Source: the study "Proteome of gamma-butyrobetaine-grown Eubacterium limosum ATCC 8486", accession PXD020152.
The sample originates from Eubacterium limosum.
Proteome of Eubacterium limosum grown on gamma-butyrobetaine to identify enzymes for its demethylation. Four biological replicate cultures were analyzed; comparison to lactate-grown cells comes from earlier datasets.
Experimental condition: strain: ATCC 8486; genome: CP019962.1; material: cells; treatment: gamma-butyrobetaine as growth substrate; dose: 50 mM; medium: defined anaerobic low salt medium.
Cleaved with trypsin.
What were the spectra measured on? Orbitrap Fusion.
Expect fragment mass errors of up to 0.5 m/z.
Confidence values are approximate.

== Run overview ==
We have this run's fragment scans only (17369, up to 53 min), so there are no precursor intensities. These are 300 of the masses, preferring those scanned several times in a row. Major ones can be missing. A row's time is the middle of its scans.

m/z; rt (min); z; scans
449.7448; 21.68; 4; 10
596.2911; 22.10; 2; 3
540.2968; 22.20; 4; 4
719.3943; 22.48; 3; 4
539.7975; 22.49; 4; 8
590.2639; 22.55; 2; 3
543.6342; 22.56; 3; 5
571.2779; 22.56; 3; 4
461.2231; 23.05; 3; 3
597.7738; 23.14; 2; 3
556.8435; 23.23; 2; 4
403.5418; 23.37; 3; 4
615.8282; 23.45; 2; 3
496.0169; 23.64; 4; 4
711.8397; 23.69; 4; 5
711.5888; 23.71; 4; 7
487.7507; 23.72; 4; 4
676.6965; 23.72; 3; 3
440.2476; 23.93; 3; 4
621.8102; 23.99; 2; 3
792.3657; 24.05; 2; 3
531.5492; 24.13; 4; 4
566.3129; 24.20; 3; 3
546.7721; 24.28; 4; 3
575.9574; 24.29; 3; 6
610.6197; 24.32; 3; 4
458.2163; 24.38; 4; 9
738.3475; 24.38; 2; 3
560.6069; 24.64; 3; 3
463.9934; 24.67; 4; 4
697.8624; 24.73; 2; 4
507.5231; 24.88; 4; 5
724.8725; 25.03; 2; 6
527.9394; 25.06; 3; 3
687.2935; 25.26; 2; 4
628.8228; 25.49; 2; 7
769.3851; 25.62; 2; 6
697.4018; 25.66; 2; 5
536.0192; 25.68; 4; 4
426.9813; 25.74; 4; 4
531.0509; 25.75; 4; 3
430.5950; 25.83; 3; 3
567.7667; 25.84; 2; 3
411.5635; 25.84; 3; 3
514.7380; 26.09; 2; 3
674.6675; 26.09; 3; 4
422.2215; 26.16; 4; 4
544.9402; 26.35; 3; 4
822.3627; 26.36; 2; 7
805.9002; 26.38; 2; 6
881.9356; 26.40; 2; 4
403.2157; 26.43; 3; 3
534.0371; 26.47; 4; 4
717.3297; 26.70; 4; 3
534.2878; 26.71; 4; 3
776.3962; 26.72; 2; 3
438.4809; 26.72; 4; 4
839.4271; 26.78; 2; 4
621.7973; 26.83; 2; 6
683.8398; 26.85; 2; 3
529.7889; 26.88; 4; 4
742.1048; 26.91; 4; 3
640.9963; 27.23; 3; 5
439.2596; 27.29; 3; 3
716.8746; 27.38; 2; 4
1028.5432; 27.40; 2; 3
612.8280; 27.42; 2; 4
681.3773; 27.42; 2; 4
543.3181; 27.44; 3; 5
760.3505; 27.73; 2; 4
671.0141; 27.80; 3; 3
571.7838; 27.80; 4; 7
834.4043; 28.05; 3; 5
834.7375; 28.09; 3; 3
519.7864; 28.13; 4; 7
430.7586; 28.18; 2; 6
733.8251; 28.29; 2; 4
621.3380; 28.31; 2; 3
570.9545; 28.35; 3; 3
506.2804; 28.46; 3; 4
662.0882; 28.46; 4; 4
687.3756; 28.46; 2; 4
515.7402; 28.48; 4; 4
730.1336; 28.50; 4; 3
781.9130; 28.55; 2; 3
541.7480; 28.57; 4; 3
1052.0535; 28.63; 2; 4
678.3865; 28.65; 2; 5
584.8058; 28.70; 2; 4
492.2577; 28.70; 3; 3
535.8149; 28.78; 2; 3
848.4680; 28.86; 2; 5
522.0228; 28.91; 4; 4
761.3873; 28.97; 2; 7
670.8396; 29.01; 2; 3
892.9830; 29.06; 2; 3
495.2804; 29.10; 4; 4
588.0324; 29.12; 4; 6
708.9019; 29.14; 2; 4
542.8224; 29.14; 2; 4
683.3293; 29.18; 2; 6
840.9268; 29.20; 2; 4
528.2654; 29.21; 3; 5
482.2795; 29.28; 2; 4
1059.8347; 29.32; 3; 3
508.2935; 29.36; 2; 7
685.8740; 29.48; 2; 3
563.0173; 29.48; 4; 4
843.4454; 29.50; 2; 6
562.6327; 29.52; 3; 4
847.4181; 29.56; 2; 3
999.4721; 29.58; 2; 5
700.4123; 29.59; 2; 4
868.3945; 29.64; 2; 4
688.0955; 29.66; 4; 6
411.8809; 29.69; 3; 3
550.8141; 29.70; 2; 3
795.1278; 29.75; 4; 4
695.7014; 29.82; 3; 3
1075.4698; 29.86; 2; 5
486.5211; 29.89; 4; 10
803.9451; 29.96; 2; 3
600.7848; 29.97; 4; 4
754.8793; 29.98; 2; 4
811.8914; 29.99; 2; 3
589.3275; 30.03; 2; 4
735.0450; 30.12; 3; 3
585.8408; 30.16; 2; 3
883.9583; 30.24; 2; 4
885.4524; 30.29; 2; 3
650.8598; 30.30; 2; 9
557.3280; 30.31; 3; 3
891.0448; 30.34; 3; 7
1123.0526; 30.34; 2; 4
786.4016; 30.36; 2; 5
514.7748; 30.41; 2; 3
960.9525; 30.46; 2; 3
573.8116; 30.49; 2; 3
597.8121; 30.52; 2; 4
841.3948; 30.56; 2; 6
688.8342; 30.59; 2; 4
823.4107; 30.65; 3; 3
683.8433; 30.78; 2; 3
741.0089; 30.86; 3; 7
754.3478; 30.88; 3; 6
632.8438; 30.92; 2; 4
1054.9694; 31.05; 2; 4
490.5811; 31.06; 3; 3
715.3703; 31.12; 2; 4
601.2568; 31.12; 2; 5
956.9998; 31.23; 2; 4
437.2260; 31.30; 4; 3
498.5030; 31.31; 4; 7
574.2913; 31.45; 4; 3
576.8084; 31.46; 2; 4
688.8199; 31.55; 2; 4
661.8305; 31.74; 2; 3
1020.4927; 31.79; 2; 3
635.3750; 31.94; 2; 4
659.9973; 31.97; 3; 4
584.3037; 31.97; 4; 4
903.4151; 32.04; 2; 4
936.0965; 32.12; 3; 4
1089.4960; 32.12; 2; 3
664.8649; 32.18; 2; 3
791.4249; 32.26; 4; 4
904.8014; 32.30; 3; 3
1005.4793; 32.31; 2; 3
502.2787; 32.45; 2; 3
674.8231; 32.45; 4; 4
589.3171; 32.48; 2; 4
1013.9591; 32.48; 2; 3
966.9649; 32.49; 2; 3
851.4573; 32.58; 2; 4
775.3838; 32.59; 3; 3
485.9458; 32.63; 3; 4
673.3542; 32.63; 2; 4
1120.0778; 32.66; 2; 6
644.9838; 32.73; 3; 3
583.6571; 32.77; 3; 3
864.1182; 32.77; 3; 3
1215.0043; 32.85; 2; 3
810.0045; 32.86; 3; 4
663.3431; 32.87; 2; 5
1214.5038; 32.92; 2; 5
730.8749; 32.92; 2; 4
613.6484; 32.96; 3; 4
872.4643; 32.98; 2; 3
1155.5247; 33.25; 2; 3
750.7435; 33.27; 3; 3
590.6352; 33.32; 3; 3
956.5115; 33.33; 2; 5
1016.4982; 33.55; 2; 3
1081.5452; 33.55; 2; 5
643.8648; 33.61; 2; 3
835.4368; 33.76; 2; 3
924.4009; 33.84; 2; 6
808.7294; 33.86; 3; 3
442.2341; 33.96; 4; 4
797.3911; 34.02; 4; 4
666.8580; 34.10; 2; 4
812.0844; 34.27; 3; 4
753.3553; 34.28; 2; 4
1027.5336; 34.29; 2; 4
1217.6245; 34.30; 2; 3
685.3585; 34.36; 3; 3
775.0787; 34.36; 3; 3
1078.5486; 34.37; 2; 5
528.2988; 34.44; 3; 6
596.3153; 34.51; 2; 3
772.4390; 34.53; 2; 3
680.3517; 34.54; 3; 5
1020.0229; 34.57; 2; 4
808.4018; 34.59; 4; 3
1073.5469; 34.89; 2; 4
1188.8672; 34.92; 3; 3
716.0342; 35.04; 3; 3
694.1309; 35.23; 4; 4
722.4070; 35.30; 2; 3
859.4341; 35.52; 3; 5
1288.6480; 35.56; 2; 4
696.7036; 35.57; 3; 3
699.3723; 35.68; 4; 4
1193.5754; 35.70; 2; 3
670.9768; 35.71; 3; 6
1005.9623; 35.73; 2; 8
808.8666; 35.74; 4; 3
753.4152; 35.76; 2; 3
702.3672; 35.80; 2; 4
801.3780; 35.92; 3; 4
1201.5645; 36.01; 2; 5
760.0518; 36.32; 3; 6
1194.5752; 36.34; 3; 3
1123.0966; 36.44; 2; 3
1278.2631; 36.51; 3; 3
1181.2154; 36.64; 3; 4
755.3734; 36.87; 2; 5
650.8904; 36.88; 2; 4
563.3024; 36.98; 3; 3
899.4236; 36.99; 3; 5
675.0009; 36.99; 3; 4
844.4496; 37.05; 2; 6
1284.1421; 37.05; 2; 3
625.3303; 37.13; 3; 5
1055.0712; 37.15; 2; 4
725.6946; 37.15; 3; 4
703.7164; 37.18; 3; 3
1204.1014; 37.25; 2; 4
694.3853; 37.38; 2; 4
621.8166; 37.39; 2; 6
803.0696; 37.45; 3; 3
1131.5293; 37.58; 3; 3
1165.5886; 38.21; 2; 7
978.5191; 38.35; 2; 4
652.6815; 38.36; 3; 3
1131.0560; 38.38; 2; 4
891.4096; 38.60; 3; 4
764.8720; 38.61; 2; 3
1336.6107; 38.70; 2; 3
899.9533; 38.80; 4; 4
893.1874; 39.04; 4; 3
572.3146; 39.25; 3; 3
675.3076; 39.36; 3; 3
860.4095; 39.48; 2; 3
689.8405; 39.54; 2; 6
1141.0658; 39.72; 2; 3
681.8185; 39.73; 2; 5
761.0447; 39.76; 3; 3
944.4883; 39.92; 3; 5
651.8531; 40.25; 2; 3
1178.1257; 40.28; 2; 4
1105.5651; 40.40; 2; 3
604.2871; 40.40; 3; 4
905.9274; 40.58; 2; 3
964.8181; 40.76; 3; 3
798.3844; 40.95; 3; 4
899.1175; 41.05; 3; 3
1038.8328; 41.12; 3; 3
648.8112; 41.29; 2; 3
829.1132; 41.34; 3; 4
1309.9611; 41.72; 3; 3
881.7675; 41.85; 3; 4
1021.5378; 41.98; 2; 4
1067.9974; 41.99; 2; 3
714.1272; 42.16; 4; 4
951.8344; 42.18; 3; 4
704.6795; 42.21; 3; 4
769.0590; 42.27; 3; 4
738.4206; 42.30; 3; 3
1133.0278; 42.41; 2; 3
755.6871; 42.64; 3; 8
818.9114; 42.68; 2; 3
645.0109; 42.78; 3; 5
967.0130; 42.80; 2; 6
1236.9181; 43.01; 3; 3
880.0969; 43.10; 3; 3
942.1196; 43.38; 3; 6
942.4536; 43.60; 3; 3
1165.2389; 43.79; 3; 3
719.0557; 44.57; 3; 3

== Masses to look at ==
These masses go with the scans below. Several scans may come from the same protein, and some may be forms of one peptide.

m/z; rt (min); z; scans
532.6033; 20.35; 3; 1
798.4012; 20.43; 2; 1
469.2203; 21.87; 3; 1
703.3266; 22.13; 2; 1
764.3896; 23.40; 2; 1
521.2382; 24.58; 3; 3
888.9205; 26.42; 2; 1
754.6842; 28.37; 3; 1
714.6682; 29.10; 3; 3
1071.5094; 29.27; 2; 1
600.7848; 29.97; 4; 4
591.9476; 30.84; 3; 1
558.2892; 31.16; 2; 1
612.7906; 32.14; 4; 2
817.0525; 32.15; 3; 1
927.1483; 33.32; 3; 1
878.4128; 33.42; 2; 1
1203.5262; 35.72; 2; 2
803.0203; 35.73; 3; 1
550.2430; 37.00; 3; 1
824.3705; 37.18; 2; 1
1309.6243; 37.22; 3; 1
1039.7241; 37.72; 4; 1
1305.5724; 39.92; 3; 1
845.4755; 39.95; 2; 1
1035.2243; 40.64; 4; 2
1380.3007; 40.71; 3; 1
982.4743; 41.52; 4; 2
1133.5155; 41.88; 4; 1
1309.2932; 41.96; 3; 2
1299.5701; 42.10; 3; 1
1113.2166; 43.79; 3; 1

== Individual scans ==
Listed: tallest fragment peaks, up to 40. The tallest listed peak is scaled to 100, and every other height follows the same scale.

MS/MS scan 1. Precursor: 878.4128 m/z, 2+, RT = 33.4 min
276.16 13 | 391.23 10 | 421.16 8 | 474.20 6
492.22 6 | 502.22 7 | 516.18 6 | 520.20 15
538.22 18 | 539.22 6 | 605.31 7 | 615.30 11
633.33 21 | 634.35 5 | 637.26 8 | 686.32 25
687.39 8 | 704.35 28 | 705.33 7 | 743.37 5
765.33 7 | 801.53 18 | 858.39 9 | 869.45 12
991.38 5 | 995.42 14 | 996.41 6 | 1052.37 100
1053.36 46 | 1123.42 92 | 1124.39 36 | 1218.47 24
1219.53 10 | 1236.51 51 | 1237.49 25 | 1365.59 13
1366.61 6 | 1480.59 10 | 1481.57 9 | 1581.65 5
Leading candidate: TGFDVIAGDDQVFDTR (confidence 99%)
Identified fragments:
- 276.16: y2
- 391.23: y3
- 538.22: y4
- 637.26: y5
- 765.33: y6
- 995.42: y8
- 1052.37: y9
- 1123.42: y10
- 1236.51: y11
- 421.16: b4
- 520.20: b5
- 633.33: b6
- 704.35: b7
- 991.38: b10
- 1218.47: b12
- 1365.59: b13
- 1480.59: b14
- 1581.65: b15
- 502.22: b5-H2O
- 615.30: b6-H2O
- 686.32: b7-H2O
- 743.37: b8-H2O
- 858.39: b9-H2O
- 492.22: a5
- 605.31: a6
- 869.45: p-H2O++
- 539.22: y4 iso1
- 634.35: b6 iso1
- 687.39: b7-H2O iso1
- 705.33: b7 iso1
- 996.41: y8 iso1
- 1053.36: y9 iso1
- 1124.39: y10 iso1
- 1237.49: y11 iso1
- 1366.61: b13 iso1
- 1481.57: b14 iso1

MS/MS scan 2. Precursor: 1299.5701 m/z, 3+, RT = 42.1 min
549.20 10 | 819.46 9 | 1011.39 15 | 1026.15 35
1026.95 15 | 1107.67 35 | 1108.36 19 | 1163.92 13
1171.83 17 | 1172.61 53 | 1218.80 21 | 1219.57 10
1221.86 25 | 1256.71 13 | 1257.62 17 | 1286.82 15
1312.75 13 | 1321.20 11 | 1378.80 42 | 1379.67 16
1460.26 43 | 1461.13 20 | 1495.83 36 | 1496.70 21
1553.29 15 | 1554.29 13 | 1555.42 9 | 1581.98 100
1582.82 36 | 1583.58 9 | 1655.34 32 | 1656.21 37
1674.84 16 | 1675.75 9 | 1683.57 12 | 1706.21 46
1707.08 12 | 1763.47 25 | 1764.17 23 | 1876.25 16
Leading candidate: DGAQDTFGDAYDQAVEYGENLKEQLQDMTDSVTDK (confidence 99%)
Identified fragments:
- 549.20: y5
- 1011.39: y9
- 819.46: y14++
- 1026.15: y18++
- 1107.67: y19++
- 1171.83: y20++
- 1221.86: y21++
- 1321.20: y23++
- 1378.80: y24++
- 1460.26: y25++
- 1495.83: y26++
- 1553.29: y27++
- 1581.98: y28++
- 1655.34: y29++
- 1706.21: y30++
- 1763.47: y31++
- 1218.80: y32+++
- 1683.57: b16
- 1674.84: b30++
- 1876.25: b34++
- 1256.71: b12 or y22++

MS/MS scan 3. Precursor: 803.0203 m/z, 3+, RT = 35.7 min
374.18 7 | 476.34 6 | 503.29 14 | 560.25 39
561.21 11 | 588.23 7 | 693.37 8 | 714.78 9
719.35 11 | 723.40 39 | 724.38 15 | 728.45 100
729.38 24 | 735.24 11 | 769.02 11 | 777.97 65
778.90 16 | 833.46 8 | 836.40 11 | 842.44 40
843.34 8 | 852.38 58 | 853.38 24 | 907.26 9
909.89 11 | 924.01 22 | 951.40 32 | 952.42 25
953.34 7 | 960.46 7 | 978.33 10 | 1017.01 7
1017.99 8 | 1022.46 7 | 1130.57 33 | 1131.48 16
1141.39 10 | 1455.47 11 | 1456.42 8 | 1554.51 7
Leading candidate: DGAQDTFGDAYDQAVEYGENLK selected as M+1 (confidence 99%)
Identified fragments:
- 374.18: y3
- 503.29: y4
- 560.25: y5
- 723.40: y6
- 852.38: y7
- 951.40: y8
- 476.34: y8++
- 1022.46: y9
- 714.78: y12++
- 836.40: y15++
- 909.89: y16++
- 1017.99: y18++
- 588.23: b6
- 735.24: b7
- 907.26: b9
- 978.33: b10
- 1141.39: b11
- 1455.47: b14
- 728.45: b14++
- 1554.51: b15
- 777.97: b15++
- 842.44: b16++
- 924.01: b17++
- 1017.01: b19++
- 1130.57: b21++
- 719.35: b14-H2O++
- 769.02: b15-H2O++
- 833.46: b16-H2O++
- 561.21: y5 iso1
- 724.38: y6 iso1
- 853.38: y7 iso1
- 1456.42: b14 iso1

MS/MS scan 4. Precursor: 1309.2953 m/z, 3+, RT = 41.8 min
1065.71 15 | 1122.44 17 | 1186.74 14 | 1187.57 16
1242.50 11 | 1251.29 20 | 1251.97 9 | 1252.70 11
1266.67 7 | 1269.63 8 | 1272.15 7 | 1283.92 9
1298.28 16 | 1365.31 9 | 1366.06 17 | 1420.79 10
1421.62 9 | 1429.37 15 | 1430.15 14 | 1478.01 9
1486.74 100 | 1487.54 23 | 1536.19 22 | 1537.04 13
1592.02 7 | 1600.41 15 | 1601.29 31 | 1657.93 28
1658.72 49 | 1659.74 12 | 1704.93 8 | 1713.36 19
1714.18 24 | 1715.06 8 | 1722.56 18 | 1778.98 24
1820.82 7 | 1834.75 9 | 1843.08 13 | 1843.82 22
Leading candidate: IQEIQDEVNQDIEELNEELEALQKEDGEAVADAAK (confidence 90%)
Identified fragments:
- 1065.71: y20++
- 1122.44: y21++
- 1186.74: y22++
- 1251.29: y23++
- 1365.31: y25++
- 1429.37: y26++
- 1536.19: y28++
- 1600.41: y29++
- 1657.93: y30++
- 1843.08: y33++
- 1298.28: b22++

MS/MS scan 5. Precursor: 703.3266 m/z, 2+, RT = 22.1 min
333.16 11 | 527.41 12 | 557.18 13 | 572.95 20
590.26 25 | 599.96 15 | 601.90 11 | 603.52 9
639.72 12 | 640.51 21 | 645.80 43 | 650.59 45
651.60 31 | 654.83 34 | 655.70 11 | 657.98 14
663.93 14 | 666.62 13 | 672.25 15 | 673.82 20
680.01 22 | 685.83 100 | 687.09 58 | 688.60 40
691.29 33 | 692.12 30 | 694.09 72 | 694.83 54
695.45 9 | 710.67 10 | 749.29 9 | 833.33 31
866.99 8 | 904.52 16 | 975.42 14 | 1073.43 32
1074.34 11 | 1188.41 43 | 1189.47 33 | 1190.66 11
Leading candidate: DTVDAAKDAADDAK (confidence 99%)
Identified fragments:
- 333.16: y3
- 590.26: y6
- 833.33: y8
- 904.52: y9
- 975.42: y10
- 1189.47: y12
- 645.80: y13++
- 1073.43: b11
- 1188.41: b12
- 694.09: p-H2O++
- 1074.34: b11 iso1
- 1190.66: y12 iso1

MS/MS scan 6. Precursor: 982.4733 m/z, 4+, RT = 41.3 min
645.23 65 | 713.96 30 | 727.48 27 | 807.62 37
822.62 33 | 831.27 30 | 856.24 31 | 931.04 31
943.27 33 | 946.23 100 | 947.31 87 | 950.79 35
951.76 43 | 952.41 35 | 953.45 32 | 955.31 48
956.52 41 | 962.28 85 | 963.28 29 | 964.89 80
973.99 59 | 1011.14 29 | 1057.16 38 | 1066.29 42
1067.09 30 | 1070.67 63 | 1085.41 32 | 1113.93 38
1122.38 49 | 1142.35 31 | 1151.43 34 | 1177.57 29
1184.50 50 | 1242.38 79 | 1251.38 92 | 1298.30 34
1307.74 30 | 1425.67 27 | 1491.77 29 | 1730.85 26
Leading candidate: IQEIQDEVNQDIEELNEELEALQKEDGEAVADAAK selected as M+1 (confidence 50%); else IQEIQDEVNQDIEELN[+0.9840]EELEALQKEDGEAVADAAK (confidence 30%); else IQEIQDEVN[+0.9840]QDIEELNEELEALQKEDGEAVADAAK (confidence 5%)
Identified fragments for the first candidate:
- 645.23: y7
- 831.27: y9
- 946.23: y10
- 1122.38: y21++
- 1251.38: y23++
- 1307.74: y24++
- 727.48: b6
- 856.24: b7
- 955.31: b8
- 1425.67: b12
- 1085.41: b18++
- 1298.30: b22++
- 1177.57: y22-H2O++

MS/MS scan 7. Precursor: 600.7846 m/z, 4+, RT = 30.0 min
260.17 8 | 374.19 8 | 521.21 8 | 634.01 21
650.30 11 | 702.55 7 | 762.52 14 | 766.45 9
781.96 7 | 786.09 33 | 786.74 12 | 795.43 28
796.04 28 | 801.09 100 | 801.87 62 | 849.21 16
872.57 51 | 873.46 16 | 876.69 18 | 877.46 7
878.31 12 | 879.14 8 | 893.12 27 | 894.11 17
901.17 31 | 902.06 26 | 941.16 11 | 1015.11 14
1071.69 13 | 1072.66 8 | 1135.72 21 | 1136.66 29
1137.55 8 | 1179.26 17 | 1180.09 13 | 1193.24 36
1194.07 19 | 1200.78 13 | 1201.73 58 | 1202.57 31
Leading candidate: no confident match

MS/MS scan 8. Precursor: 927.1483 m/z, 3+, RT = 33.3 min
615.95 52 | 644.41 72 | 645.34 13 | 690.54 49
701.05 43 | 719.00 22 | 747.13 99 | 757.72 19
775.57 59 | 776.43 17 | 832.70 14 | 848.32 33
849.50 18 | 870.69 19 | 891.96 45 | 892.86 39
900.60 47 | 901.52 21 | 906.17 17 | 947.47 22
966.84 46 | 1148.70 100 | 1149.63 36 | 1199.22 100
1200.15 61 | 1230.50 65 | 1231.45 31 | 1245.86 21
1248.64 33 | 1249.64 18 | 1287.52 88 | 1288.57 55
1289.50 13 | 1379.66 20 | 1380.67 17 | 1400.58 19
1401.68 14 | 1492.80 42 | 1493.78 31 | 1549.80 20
Leading candidate: GILVTPTYHGNLLIGPDAVNEESVDR (confidence 90%)
Identified fragments:
- 848.32: y7
- 947.47: y8
- 1230.50: y11
- 615.95: y11++
- 1287.52: y12
- 644.41: y12++
- 1400.58: y13
- 701.05: y13++
- 757.72: y14++
- 1148.70: y21++
- 1199.22: y22++
- 832.70: y23+++
- 1379.66: b13
- 690.54: b13++
- 1492.80: b14
- 747.13: b14++
- 1549.80: b15
- 775.57: b15++
- 966.84: b19++
- 1245.86: b24++
- 870.69: y24+++ or y16++
- 1248.64: y23++ or b12-H2O
- 849.50: y7 iso1
- 1231.45: y11 iso1
- 1288.57: y12 iso1
- 1380.67: b13 iso1
- 1401.68: y13 iso1
- 1493.78: b14 iso1

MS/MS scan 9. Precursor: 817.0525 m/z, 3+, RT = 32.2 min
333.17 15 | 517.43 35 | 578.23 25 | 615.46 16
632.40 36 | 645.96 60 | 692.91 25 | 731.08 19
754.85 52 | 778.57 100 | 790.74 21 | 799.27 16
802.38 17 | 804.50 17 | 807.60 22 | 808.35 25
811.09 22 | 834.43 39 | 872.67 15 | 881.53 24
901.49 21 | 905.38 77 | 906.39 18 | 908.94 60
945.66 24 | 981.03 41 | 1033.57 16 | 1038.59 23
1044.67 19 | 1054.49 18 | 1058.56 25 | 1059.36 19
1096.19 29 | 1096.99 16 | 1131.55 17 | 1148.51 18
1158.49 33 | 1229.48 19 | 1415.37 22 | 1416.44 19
Leading candidate: DAADDAKDVAADAADKASDAIDSVK selected as M+1 (confidence 99%)
Identified fragments:
- 333.17: y3
- 632.40: y6
- 834.43: y8
- 905.38: y9
- 1033.57: y10
- 517.43: y10++
- 1148.51: y11
- 645.96: y13++
- 881.53: y18++
- 945.66: y19++
- 981.03: y20++
- 1038.59: y21++
- 692.91: y21+++
- 1096.19: y22++
- 754.85: y23+++
- 778.57: y24+++
- 802.38: b8
- 901.49: b9
- 1158.49: b12
- 1229.48: b13
- 615.46: b13++
- 1415.37: b15
- 808.35: b17++
- 908.94: b19++
- 1058.56: b22++
- 872.67: y18-H2O++
- 1131.55: y23++ or y11-NH3
- 811.09: p-H2O+++
- 906.39: y9 iso1
- 1416.44: b15 iso1

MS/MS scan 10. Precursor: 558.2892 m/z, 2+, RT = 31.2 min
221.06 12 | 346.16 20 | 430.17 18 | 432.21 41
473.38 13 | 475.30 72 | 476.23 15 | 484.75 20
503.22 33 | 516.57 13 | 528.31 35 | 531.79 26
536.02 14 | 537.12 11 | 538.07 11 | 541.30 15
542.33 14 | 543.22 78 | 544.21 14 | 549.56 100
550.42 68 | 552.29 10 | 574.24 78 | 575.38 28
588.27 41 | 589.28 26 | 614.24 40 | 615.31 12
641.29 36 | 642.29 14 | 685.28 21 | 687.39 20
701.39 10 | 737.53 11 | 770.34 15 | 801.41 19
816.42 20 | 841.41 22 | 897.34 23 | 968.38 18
Leading candidate: GLEDLLENGR (confidence 99%)
Identified fragments:
- 346.16: y3
- 475.30: y4
- 588.27: y5
- 701.39: y6
- 816.42: y7
- 473.38: y8++
- 528.31: b5
- 641.29: b6
- 770.34: b7
- 549.56: p-H2O++
- 476.23: y4 iso1
- 642.29: b6 iso1

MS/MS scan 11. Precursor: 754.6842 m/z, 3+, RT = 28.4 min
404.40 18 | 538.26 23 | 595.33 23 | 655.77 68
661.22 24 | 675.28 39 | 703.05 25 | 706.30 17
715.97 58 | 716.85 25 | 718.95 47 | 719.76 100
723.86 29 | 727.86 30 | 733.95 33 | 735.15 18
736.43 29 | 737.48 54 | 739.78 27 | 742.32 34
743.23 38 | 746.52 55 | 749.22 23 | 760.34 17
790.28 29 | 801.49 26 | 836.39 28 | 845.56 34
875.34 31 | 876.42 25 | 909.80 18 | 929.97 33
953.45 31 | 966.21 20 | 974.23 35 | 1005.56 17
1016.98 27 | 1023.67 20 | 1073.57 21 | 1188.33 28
Leading candidate: DTVDAAKDAADDAKDVAADAADK (confidence 99%)
Identified fragments:
- 404.40: y4
- 661.22: y7
- 760.34: y8
- 875.34: y9
- 538.26: y11++
- 723.86: y15++
- 845.56: y17++
- 974.23: y20++
- 1023.67: y21++
- 1073.57: b11
- 1188.33: b12
- 801.49: b16++
- 929.97: b19++
- 706.30: b22+++

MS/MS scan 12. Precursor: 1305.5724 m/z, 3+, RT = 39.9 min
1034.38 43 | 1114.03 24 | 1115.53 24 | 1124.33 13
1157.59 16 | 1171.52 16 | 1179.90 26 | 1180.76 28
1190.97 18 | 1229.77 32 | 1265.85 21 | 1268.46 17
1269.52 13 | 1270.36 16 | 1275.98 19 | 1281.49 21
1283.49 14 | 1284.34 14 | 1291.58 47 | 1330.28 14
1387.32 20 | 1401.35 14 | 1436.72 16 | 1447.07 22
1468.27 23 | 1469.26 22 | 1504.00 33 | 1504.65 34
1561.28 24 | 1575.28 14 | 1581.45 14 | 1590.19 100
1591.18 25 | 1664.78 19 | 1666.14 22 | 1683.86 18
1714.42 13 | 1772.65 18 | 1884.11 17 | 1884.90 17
Leading candidate: DGAQDTFGDAYDQAVEYGENLKEQLQDM[+15.9949]TDSVTDK selected as M+2 (confidence 85%)
Identified fragments:
- 1268.46: y11
- 1034.38: y18++
- 1115.53: y19++
- 1179.90: y20++
- 1229.77: y21++
- 1468.27: y25++
- 1504.00: y26++
- 1561.28: y27++
- 1590.19: y28++
- 1683.86: b16
- 1884.11: b34++
- 1124.33: b11-NH3
- 1269.52: y11 iso1

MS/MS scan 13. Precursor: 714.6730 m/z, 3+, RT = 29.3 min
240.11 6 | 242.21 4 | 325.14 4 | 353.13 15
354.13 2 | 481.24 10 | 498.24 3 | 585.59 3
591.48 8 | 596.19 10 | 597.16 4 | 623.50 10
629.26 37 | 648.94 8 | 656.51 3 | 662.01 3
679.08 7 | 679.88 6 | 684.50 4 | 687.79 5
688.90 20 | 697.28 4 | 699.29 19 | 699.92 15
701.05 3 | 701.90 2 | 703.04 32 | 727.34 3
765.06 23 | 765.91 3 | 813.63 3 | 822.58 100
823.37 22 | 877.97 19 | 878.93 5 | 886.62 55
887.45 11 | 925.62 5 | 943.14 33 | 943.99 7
Leading candidate: EQLQDMTDSVTDKVNQYK (confidence 90%)
Identified fragments:
- 498.24: y8++
- 648.94: y11++
- 699.29: y12++
- 765.06: y13++
- 822.58: y14++
- 886.62: y15++
- 943.14: y16++
- 629.26: y16+++
- 240.11: b2-H2O
- 353.13: b3-H2O
- 596.19: b5-H2O
- 727.34: b6-H2O
- 481.24: b4-H2O or b8++
- 591.48: y10++ or y15+++

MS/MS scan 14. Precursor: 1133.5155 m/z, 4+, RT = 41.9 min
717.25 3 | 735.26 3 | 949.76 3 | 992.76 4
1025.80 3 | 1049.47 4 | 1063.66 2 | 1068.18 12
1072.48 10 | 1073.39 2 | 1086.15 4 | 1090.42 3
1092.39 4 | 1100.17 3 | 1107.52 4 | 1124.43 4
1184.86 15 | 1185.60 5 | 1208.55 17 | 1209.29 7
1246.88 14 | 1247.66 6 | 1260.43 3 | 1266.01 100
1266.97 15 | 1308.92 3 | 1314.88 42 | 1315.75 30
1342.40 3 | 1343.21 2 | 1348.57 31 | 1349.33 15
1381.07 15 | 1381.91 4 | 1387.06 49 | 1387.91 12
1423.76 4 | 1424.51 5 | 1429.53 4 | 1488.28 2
Leading candidate: DGAQDTFGDAYDQAVEYGENLKEQLQDMTDSVTDKVNQYK selected as M+2 (confidence 90%)
Identified fragments:
- 1488.28: y25++
- 1184.86: y30+++
- 1208.55: y31+++
- 1246.88: y32+++
- 1266.01: y33+++
- 1314.88: y34+++
- 1348.57: y35+++
- 1387.06: y36+++
- 735.26: b7
- 717.25: b7-H2O
- 1381.07: y36-H2O+++ or y36-NH3+++

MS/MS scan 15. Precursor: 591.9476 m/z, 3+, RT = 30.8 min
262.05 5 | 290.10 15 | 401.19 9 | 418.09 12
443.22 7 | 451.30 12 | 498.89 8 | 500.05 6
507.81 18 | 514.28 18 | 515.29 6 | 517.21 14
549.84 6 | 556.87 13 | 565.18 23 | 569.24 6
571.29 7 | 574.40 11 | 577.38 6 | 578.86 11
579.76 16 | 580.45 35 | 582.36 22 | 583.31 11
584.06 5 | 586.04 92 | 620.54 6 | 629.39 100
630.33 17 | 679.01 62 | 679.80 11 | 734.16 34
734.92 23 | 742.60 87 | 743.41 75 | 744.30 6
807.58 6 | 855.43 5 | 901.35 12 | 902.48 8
Leading candidate: C[+57.0215]EQVTEATILDAMHR (confidence 99%)
Identified fragments:
- 443.22: y3
- 514.28: y4
- 855.43: y7
- 578.86: y10++
- 679.01: y12++
- 807.58: y14++
- 290.10: b2
- 418.09: b3
- 517.21: b4
- 620.54: y11-H2O++
- 901.35: b8-H2O
- 451.30: b8-H2O++
- 507.81: b9-H2O++
- 262.05: a2
- 629.39: y5 or y11++
- 742.60: y13++ or y6
- 586.04: p-H2O+++
- 515.29: y4 iso1
- 902.48: b8-H2O iso1

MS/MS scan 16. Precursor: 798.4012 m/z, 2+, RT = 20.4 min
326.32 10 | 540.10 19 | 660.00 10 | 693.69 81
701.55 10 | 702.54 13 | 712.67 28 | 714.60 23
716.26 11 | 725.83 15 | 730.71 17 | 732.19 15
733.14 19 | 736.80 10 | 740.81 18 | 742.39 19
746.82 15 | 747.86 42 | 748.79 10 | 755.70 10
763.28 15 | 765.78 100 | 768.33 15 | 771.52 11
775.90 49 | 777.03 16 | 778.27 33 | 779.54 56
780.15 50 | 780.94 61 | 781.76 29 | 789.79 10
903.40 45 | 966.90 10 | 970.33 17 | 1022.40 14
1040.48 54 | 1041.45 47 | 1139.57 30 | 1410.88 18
Leading candidate: ANSAIVHGGYAEAHAK (confidence 99%)
Identified fragments:
- 903.40: y9
- 1040.48: y10
- 1139.57: y11
- 1410.88: y14
- 763.28: y15++
- 970.33: b10
- 1022.40: y10-H2O
- 326.32: b4-H2O

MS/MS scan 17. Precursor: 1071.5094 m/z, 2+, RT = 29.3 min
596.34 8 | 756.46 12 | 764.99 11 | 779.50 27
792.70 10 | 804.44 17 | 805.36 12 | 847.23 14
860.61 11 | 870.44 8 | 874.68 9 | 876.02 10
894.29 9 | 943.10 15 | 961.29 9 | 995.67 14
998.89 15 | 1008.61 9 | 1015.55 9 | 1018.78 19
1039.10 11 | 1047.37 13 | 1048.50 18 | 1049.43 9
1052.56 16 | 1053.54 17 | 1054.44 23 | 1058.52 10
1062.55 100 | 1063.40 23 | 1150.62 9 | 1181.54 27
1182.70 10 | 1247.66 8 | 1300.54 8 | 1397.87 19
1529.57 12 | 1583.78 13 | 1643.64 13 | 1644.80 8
Leading candidate: EQLQDMTDSVTDKVNQYK (confidence 99%)
Identified fragments:
- 779.50: y6
- 894.29: y7
- 995.67: y8
- 1181.54: y10
- 1397.87: y12
- 764.99: y13++
- 1643.64: y14
- 943.10: y16++
- 961.29: b8
- 1048.50: b9
- 596.34: b5-H2O
- 1062.55: p-H2O++
- 1049.43: b9 iso1
- 1182.70: y10 iso1
- 1644.80: y14 iso1

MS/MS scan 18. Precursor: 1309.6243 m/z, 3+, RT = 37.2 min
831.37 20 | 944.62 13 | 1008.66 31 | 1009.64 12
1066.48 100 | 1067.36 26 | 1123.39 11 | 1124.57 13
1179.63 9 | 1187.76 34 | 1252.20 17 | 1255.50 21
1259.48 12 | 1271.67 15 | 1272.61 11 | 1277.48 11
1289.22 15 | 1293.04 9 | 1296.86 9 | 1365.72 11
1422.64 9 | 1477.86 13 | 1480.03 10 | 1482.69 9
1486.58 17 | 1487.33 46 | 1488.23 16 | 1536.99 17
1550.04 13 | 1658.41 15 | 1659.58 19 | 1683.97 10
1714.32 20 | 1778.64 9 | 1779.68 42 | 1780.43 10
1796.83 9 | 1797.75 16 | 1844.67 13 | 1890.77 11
Leading candidate: IQEIQDEVNQDIEELN[+0.9840]EELEALQKEDGEAVADAAK (confidence 55%); else IQEIQDEVNQDIEELNEELEALQ[+0.9840]KEDGEAVADAAK (confidence 25%)
Identified fragments for the first candidate:
- 831.37: y9
- 1008.66: y19++
- 1066.48: y20++
- 1365.72: y25++
- 1486.58: y27++
- 1658.41: y30++
- 1683.97: b14
- 1796.83: b15
- 1890.77: b34++
- 1477.86: y27-H2O++
- 1179.63: b10-H2O
- 1779.68: b15-NH3

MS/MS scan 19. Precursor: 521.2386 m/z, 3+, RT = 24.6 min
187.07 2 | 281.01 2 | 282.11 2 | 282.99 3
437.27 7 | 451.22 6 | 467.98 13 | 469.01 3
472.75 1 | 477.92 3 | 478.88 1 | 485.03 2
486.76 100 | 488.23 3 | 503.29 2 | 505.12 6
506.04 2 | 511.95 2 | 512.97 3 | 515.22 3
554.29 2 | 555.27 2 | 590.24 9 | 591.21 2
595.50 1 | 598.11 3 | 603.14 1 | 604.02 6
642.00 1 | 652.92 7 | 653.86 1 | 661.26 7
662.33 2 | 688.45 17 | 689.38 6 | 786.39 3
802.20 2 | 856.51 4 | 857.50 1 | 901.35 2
Relative to scan 11, this peptide measures about 700.34 Da lighter. The peaks in common include that scan's y7. Moved by the same mass, divided by the ion's charge: that scan's b12 to 488.23 (b5 here), b16++ to 451.22 (b9++ here).
Leading candidate: DAADDAKDVAADAADK (confidence 90%)
Identified fragments:
- 590.24: y6
- 661.26: y7
- 652.92: y13++
- 688.45: y14++
- 187.07: b2
- 488.23: b5
- 802.20: b8
- 901.35: b9
- 451.22: b9++
- 486.76: b10++
- 591.21: y6 iso1
- 662.33: y7 iso1

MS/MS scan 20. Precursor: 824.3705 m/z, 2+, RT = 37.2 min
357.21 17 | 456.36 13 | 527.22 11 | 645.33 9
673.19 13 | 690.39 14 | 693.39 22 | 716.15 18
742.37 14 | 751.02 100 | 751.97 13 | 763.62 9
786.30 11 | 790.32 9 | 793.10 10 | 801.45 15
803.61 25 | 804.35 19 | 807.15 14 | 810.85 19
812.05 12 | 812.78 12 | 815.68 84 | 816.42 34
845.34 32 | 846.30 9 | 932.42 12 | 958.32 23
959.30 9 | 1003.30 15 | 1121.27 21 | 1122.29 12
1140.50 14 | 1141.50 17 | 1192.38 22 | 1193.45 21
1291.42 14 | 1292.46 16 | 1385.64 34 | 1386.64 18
Leading candidate: NEIVAYIEAHMNDE (confidence 99%)
Identified fragments:
- 645.33: y5
- 716.15: y6
- 845.34: y7
- 958.32: y8
- 1121.27: y9
- 1192.38: y10
- 1291.42: y11
- 357.21: b3
- 456.36: b4
- 527.22: b5
- 690.39: b6
- 803.61: b7
- 932.42: b8
- 1003.30: b9
- 1140.50: b10
- 1385.64: b12
- 693.39: b12++
- 751.02: b13++
- 673.19: b6-NH3
- 786.30: b7-NH3
- 815.68: p-H2O++
- 846.30: y7 iso1
- 959.30: y8 iso1
- 1122.29: y9 iso1
- 1386.64: b12 iso1

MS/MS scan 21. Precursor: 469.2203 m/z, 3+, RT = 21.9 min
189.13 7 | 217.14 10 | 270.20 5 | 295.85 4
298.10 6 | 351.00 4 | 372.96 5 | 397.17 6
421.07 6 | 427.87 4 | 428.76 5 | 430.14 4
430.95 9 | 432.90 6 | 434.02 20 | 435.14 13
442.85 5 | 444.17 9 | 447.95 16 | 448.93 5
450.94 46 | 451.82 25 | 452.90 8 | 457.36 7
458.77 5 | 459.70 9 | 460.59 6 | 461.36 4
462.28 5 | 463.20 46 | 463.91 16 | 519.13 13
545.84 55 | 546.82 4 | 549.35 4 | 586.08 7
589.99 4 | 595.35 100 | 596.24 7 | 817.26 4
Compared with scan 11, the neutral mass is about 856.39 Da lighter. Moved by the same mass, divided by the ion's charge: scan 11's b11 to 217.14 (b2 here), y20++ to 545.84 (y11++ here), y21++ to 595.35 (y12++ here).
Leading candidate: DTVDAAKDAADDAK (confidence 99%)
Identified fragments:
- 447.95: y4
- 519.13: y5
- 545.84: y11++
- 595.35: y12++
- 217.14: b2
- 351.00: b7++
- 444.17: b9++
- 430.14: y4-H2O
- 298.10: b3-H2O
- 430.95: b4 or y13+++
- 463.20: p-H2O+++
- 448.93: y4 iso1

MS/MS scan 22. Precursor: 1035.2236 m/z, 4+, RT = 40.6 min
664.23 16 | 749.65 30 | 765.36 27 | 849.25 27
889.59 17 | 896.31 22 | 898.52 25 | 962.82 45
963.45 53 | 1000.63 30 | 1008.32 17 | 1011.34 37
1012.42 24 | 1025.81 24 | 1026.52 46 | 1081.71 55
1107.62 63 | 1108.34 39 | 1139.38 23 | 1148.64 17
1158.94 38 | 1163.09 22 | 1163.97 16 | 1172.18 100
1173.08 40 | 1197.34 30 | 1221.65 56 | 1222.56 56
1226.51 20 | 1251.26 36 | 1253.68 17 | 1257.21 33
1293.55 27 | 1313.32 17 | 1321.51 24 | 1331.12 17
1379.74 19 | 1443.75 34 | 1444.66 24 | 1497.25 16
Relative to scan 2, the neutral mass is about 241.18 Da heavier. Shared peaks include that scan's y9, y18++, y19++, y20++, y21++ and y23++.
Leading candidate: IKDGAQDTFGDAYDQAVEYGENLKEQLQDMTDSVTDK (confidence 99%)
Identified fragments:
- 664.23: y6
- 765.36: y7
- 896.31: y8
- 1011.34: y9
- 1139.38: y10
- 1025.81: y18++
- 1107.62: y19++
- 1172.18: y20++
- 1221.65: y21++
- 1257.21: y22++
- 1321.51: y23++
- 1148.64: b11
- 749.65: b14++
- 849.25: b16++
- 898.52: b17++
- 1251.26: b23++
- 1379.74: b25++
- 1443.75: b26++
- 1000.63: b27+++
- 1081.71: b29+++
- 1158.94: b31+++
- 1197.34: b32+++
- 1226.51: b33+++
- 1163.09: y20-H2O++
- 962.82: b18++ or b26+++
- 1012.42: y9 iso1

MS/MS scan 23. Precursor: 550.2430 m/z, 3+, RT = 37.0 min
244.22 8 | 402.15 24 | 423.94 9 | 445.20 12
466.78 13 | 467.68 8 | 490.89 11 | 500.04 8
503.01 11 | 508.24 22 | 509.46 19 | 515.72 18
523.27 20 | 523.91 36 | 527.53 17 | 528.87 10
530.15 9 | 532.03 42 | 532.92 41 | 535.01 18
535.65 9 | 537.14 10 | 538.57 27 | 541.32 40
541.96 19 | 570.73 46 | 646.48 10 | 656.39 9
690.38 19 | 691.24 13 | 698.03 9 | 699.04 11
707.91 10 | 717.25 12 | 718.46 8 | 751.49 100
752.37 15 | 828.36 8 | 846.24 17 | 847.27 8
Leading candidate: NEIVAYIEAHMN[+0.9840]DE (confidence 90%)
Identified fragments:
- 717.25: y6
- 846.24: y7
- 423.94: y7++
- 244.22: b2
- 690.38: b6
- 402.15: b7++
- 466.78: b8++
- 570.73: b10++
- 751.49: b13++
- 828.36: y7-H2O
- 847.27: y7 iso1

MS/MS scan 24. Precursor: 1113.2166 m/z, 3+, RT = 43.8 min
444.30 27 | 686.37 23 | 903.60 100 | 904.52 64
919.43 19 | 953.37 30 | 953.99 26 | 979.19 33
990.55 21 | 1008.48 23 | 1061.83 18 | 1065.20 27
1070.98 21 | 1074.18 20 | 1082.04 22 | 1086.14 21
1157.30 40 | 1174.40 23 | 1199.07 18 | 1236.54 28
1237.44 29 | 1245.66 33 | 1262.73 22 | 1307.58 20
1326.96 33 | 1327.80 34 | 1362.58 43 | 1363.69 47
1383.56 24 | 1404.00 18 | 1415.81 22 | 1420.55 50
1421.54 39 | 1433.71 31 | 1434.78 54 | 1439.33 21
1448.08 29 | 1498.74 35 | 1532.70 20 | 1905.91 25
Leading candidate: GAGVC[+57.0215]SPYEMAIALAENAVAN[+0.9840]GVELYLETPVK (confidence 80%)
Identified fragments:
- 444.30: y4
- 686.37: y6
- 1362.58: y12
- 1433.71: y13
- 1532.70: y14
- 1404.00: y26++
- 1236.54: b12
- 1307.58: b13
- 1420.55: b14
- 903.60: b18++
- 953.37: b19++
- 1326.96: b26++
- 1383.56: b27++
- 1448.08: b28++
- 1421.54: b14 iso1

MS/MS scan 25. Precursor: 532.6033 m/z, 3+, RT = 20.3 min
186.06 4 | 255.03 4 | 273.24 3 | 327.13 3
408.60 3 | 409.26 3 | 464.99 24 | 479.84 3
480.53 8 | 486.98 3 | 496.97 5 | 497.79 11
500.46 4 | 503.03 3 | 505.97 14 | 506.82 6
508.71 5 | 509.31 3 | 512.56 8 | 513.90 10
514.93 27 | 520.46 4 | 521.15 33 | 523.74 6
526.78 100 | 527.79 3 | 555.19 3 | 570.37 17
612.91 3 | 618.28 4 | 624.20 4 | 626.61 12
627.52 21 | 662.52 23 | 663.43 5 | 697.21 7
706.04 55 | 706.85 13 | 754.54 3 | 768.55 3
Leading candidate: ANSAIVHGGYAEAHAK (confidence 90%)
Identified fragments:
- 555.19: y5
- 570.37: y11++
- 662.52: y13++
- 706.04: y14++
- 186.06: b2
- 273.24: b3
- 409.26: y4-NH3
- 255.03: b3-H2O
- 327.13: b4-NH3
- 521.15: y10++ or b11++
- 626.61: y12++ or y6
- 526.78: p-H2O+++

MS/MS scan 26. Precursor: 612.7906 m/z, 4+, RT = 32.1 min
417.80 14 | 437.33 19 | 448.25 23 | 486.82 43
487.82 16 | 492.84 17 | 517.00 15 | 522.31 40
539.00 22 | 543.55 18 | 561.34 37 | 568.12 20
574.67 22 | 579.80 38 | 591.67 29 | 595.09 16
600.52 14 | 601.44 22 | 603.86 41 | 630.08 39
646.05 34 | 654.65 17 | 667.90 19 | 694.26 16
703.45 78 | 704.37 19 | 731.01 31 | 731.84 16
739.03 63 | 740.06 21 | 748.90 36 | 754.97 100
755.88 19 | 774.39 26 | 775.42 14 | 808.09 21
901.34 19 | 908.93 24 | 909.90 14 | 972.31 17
Leading candidate: DAADDAKDVAADAADKASDAIDSVK (confidence 99%)
Identified fragments:
- 448.25: y4
- 561.34: y5
- 417.80: y8++
- 646.05: y13++
- 703.45: y14++
- 739.03: y15++
- 654.65: y20+++
- 754.97: y23+++
- 901.34: b9
- 486.82: b10++
- 522.31: b11++
- 579.80: b12++
- 808.09: b17++
- 568.12: b18+++
- 908.93: b19++
- 630.08: b20+++
- 667.90: b21+++
- 774.39: y16++ or a8

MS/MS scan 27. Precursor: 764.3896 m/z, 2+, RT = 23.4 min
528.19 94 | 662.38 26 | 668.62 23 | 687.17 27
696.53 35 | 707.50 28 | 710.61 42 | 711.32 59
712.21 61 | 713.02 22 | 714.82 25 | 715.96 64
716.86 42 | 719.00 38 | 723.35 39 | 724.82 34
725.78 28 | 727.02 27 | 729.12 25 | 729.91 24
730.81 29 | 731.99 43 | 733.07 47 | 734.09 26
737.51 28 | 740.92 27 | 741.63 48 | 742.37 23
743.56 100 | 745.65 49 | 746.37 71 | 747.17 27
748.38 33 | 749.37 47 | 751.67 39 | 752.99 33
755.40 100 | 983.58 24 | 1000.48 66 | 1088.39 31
Leading candidate: VGIVAC[+57.0215]SNAQPAANR (confidence 90%)
Identified fragments:
- 528.19: y5
- 1088.39: y10
- 714.82: y14++
- 687.17: b7
- 1000.48: b10
- 755.40: p-H2O++

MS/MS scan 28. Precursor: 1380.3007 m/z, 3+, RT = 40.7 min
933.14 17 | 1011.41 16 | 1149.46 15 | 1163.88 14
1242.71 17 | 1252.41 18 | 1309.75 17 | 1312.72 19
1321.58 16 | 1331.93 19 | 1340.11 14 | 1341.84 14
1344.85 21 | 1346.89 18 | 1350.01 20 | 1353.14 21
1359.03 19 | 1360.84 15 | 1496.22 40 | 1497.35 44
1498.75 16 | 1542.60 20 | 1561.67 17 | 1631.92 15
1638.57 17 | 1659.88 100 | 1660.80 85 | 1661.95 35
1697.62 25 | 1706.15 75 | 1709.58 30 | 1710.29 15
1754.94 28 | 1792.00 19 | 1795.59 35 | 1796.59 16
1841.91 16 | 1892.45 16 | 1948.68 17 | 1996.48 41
Leading candidate: IKDGAQDTFGDAYDQAVEYGENLKEQLQDMTDSVTDK selected as M+1 (confidence 50%)
Identified fragments:
- 1011.41: y9
- 1252.41: y11
- 1321.58: y23++
- 1706.15: y30++
- 1948.68: y35++
- 1497.35: b14
- 1996.48: b36++
- 1795.59: b17 or b32++

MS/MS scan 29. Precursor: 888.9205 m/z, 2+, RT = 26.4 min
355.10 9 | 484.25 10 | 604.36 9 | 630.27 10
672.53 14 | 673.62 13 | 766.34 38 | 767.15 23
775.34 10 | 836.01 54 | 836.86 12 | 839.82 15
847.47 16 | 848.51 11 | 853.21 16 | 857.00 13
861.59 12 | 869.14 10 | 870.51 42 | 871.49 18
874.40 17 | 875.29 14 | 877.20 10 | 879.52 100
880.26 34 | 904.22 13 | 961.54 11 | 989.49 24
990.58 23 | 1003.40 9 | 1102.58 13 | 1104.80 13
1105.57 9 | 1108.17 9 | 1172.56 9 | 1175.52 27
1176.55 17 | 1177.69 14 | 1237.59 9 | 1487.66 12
Leading candidate: EDGEAVADAAKDTVDAAK selected as M+1 (confidence 90%)
Identified fragments:
- 604.36: y6
- 847.47: y8
- 989.49: y10
- 1104.80: y11
- 1175.52: y12
- 766.34: y16++
- 672.53: b7
- 1172.56: b12
- 1487.66: b15
- 484.25: b5-H2O
- 879.52: p-H2O++
- 880.26: p-NH3++
- 1176.55: y12 iso1

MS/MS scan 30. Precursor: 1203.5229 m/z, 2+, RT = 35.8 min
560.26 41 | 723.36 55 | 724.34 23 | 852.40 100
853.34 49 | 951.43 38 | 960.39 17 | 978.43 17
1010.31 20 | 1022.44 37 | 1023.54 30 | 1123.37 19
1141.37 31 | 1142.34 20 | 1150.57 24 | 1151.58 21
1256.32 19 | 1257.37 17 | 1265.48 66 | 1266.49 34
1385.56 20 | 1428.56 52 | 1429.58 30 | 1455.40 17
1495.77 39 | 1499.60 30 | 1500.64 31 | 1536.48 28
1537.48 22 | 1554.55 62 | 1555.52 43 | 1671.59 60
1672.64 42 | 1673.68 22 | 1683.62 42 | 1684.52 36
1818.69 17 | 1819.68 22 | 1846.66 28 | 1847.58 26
Leading candidate: DGAQDTFGDAYDQAVEYGENLK (confidence 99%)
Identified fragments:
- 560.26: y5
- 723.36: y6
- 852.40: y7
- 951.43: y8
- 1022.44: y9
- 1150.57: y10
- 1265.48: y11
- 1428.56: y12
- 1499.60: y13
- 1671.59: y15
- 1818.69: y16
- 978.43: b10
- 1141.37: b11
- 1256.32: b12
- 1455.40: b14
- 1554.55: b15
- 1683.62: b16
- 1846.66: b17
- 1123.37: b11-H2O
- 1536.48: b15-H2O
- 960.39: b10-H2O or y17++
- 724.34: y6 iso1
- 853.34: y7 iso1
- 1023.54: y9 iso1
- 1142.34: b11 iso1
- 1151.58: y10 iso1
- 1257.37: b12 iso1
- 1266.49: y11 iso1
- 1429.58: y12 iso1
- 1500.64: y13 iso1
- 1537.48: b15-H2O iso1
- 1555.52: b15 iso1
- 1672.64: y15 iso1
- 1684.52: b16 iso1
- 1819.68: y16 iso1
- 1847.58: b17 iso1

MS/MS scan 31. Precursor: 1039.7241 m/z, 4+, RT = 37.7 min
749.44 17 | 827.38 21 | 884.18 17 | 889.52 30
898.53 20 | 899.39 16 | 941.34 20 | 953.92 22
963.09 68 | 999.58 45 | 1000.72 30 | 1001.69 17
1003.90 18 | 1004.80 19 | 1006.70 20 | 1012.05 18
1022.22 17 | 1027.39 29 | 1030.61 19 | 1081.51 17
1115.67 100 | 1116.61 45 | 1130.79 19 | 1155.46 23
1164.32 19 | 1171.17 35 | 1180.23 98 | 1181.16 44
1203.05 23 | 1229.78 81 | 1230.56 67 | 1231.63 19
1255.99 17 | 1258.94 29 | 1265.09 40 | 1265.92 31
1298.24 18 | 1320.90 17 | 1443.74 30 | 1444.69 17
Leading candidate: IKDGAQDTFGDAYDQAVEYGENLKEQLQDM[+15.9949]TDSVTDK selected as M+2 (confidence 90%)
Identified fragments:
- 1027.39: y9
- 1155.46: y10
- 827.38: y14++
- 884.18: y15++
- 1115.67: y19++
- 1180.23: y20++
- 1229.78: y21++
- 1265.09: y22++
- 749.44: b14++
- 898.53: b17++
- 963.09: b18++
- 1443.74: b26++
- 1130.79: b30+++
- 1164.32: b31+++
- 953.92: b18-H2O++

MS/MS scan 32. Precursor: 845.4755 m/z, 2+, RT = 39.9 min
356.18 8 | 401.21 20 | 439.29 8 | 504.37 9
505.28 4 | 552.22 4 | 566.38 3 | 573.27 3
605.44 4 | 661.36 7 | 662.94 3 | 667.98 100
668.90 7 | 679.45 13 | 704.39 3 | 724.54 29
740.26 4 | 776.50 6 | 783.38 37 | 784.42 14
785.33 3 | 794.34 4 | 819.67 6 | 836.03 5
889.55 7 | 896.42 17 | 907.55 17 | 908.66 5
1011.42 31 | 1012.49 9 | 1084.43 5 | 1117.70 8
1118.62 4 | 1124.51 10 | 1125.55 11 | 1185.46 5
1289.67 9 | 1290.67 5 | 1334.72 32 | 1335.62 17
Leading candidate: EILPLLDLPLGDPER (confidence 99%)
Identified fragments:
- 401.21: y3
- 573.27: y5
- 783.38: y7
- 896.42: y8
- 1011.42: y9
- 1124.51: y10
- 1334.72: y12
- 667.98: y12++
- 724.54: y13++
- 356.18: b3
- 566.38: b5
- 679.45: b6
- 794.34: b7
- 907.55: b8
- 1117.70: b10
- 1289.67: b12
- 661.36: b6-H2O
- 776.50: b7-H2O
- 889.55: b8-H2O
- 784.42: y7 iso1
- 908.66: b8 iso1
- 1012.49: y9 iso1
- 1118.62: b10 iso1
- 1290.67: b12 iso1
- 1335.62: y12 iso1

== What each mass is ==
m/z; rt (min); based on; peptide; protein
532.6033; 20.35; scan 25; ANSAIVHGGYAEAHAK; FAD/NAD(P)-binding oxidoreductase (A0AAC9QRF2)
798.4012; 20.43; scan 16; ANSAIVHGGYAEAHAK; FAD/NAD(P)-binding oxidoreductase (A0AAC9QRF2)
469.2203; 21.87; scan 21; DTVDAAKDAADDAK; YtxH domain-containing protein (A0AAC9W2Y6)
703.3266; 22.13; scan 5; DTVDAAKDAADDAK; YtxH domain-containing protein (A0AAC9W2Y6)
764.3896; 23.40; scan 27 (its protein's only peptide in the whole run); VGIVAC[+57.0215]SNAQPAANR; LD-carboxypeptidase (A0ABT5UNG1) (rests on one peptide)
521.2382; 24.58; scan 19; DAADDAKDVAADAADK; YtxH domain-containing protein (A0AAC9W2Y6)
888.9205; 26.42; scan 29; EDGEAVADAAKDTVDAAK selected as M+1; YtxH domain-containing protein (A0AAC9W2Y6)
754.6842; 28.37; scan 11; DTVDAAKDAADDAKDVAADAADK; YtxH domain-containing protein (A0AAC9W2Y6)
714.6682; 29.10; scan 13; EQLQDMTDSVTDKVNQYK; YtxH domain-containing protein (A0AAC9W2Y6)
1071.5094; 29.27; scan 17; EQLQDMTDSVTDKVNQYK; YtxH domain-containing protein (A0AAC9W2Y6)
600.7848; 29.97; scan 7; unknown; -
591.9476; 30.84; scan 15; C[+57.0215]EQVTEATILDAMHR; FAD/NAD(P)-binding oxidoreductase (A0AAC9QRF2)
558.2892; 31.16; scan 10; GLEDLLENGR; FAD/NAD(P)-binding oxidoreductase (A0AAC9QRF2)
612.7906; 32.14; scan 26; DAADDAKDVAADAADKASDAIDSVK; YtxH domain-containing protein (A0AAC9W2Y6)
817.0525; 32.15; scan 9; DAADDAKDVAADAADKASDAIDSVK selected as M+1; YtxH domain-containing protein (A0AAC9W2Y6)
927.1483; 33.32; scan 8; GILVTPTYHGNLLIGPDAVNEESVDR; FAD/NAD(P)-binding oxidoreductase (A0AAC9QRF2)
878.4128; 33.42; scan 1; TGFDVIAGDDQVFDTR; FAD/NAD(P)-binding oxidoreductase (A0AAC9QRF2)
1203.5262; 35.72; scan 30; DGAQDTFGDAYDQAVEYGENLK; YtxH domain-containing protein (A0AAC9W2Y6)
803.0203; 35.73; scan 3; DGAQDTFGDAYDQAVEYGENLK selected as M+1; YtxH domain-containing protein (A0AAC9W2Y6)
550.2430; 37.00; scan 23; NEIVAYIEAHMN[+0.9840]DE; FAD/NAD(P)-binding oxidoreductase (A0AAC9QRF2)
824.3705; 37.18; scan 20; NEIVAYIEAHMNDE; FAD/NAD(P)-binding oxidoreductase (A0AAC9QRF2)
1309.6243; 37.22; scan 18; IQEIQDEVNQDIEELN[+0.9840]EELEALQKEDGEAVADAAK (uncertain); YtxH domain-containing protein (A0AAC9W2Y6), if the peptide is right
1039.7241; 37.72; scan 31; IKDGAQDTFGDAYDQAVEYGENLKEQLQDM[+15.9949]TDSVTDK selected as M+2; YtxH domain-containing protein (A0AAC9W2Y6)
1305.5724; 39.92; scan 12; DGAQDTFGDAYDQAVEYGENLKEQLQDM[+15.9949]TDSVTDK selected as M+2; YtxH domain-containing protein (A0AAC9W2Y6)
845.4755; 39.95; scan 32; EILPLLDLPLGDPER; FAD/NAD(P)-binding oxidoreductase (A0AAC9QRF2)
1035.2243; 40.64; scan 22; IKDGAQDTFGDAYDQAVEYGENLKEQLQDMTDSVTDK; YtxH domain-containing protein (A0AAC9W2Y6)
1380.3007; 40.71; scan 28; IKDGAQDTFGDAYDQAVEYGENLKEQLQDMTDSVTDK selected as M+1 (uncertain); YtxH domain-containing protein (A0AAC9W2Y6), if the peptide is right
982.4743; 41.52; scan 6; IQEIQDEVNQDIEELNEELEALQKEDGEAVADAAK selected as M+1 (modification uncertain); YtxH domain-containing protein (A0AAC9W2Y6)
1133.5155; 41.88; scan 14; DGAQDTFGDAYDQAVEYGENLKEQLQDMTDSVTDKVNQYK selected as M+2; YtxH domain-containing protein (A0AAC9W2Y6)
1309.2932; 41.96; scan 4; IQEIQDEVNQDIEELNEELEALQKEDGEAVADAAK; YtxH domain-containing protein (A0AAC9W2Y6)
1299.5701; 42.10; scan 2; DGAQDTFGDAYDQAVEYGENLKEQLQDMTDSVTDK; YtxH domain-containing protein (A0AAC9W2Y6)
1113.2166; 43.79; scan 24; GAGVC[+57.0215]SPYEMAIALAENAVAN[+0.9840]GVELYLETPVK (uncertain); FAD/NAD(P)-binding oxidoreductase (A0AAC9QRF2), if the peptide is right

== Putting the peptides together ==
- Scans 1, 8, 10, 15, 16, 20, 23, 25 and 32: 7 peptides of FAD/NAD(P)-binding oxidoreductase (B2M23_01860, A0AAC9QRF2). These scans cover residues 43-58, 99-108, 180-195, 251-276, 384-398, 403-417 and 476-489 of its 489 residues. Scan 24 may belong here too.
- Scans 2, 3, 4, 5, 6, 9, 11, 12, 13, 14, 17, 19, 21, 22, 26, 29, 30 and 31: 11 peptides of YtxH domain-containing protein (B2M23_11735, A0AAC9W2Y6). These scans cover residues 38-79 and 86-152 of its 161 residues. Scans 18 and 28 may belong here too.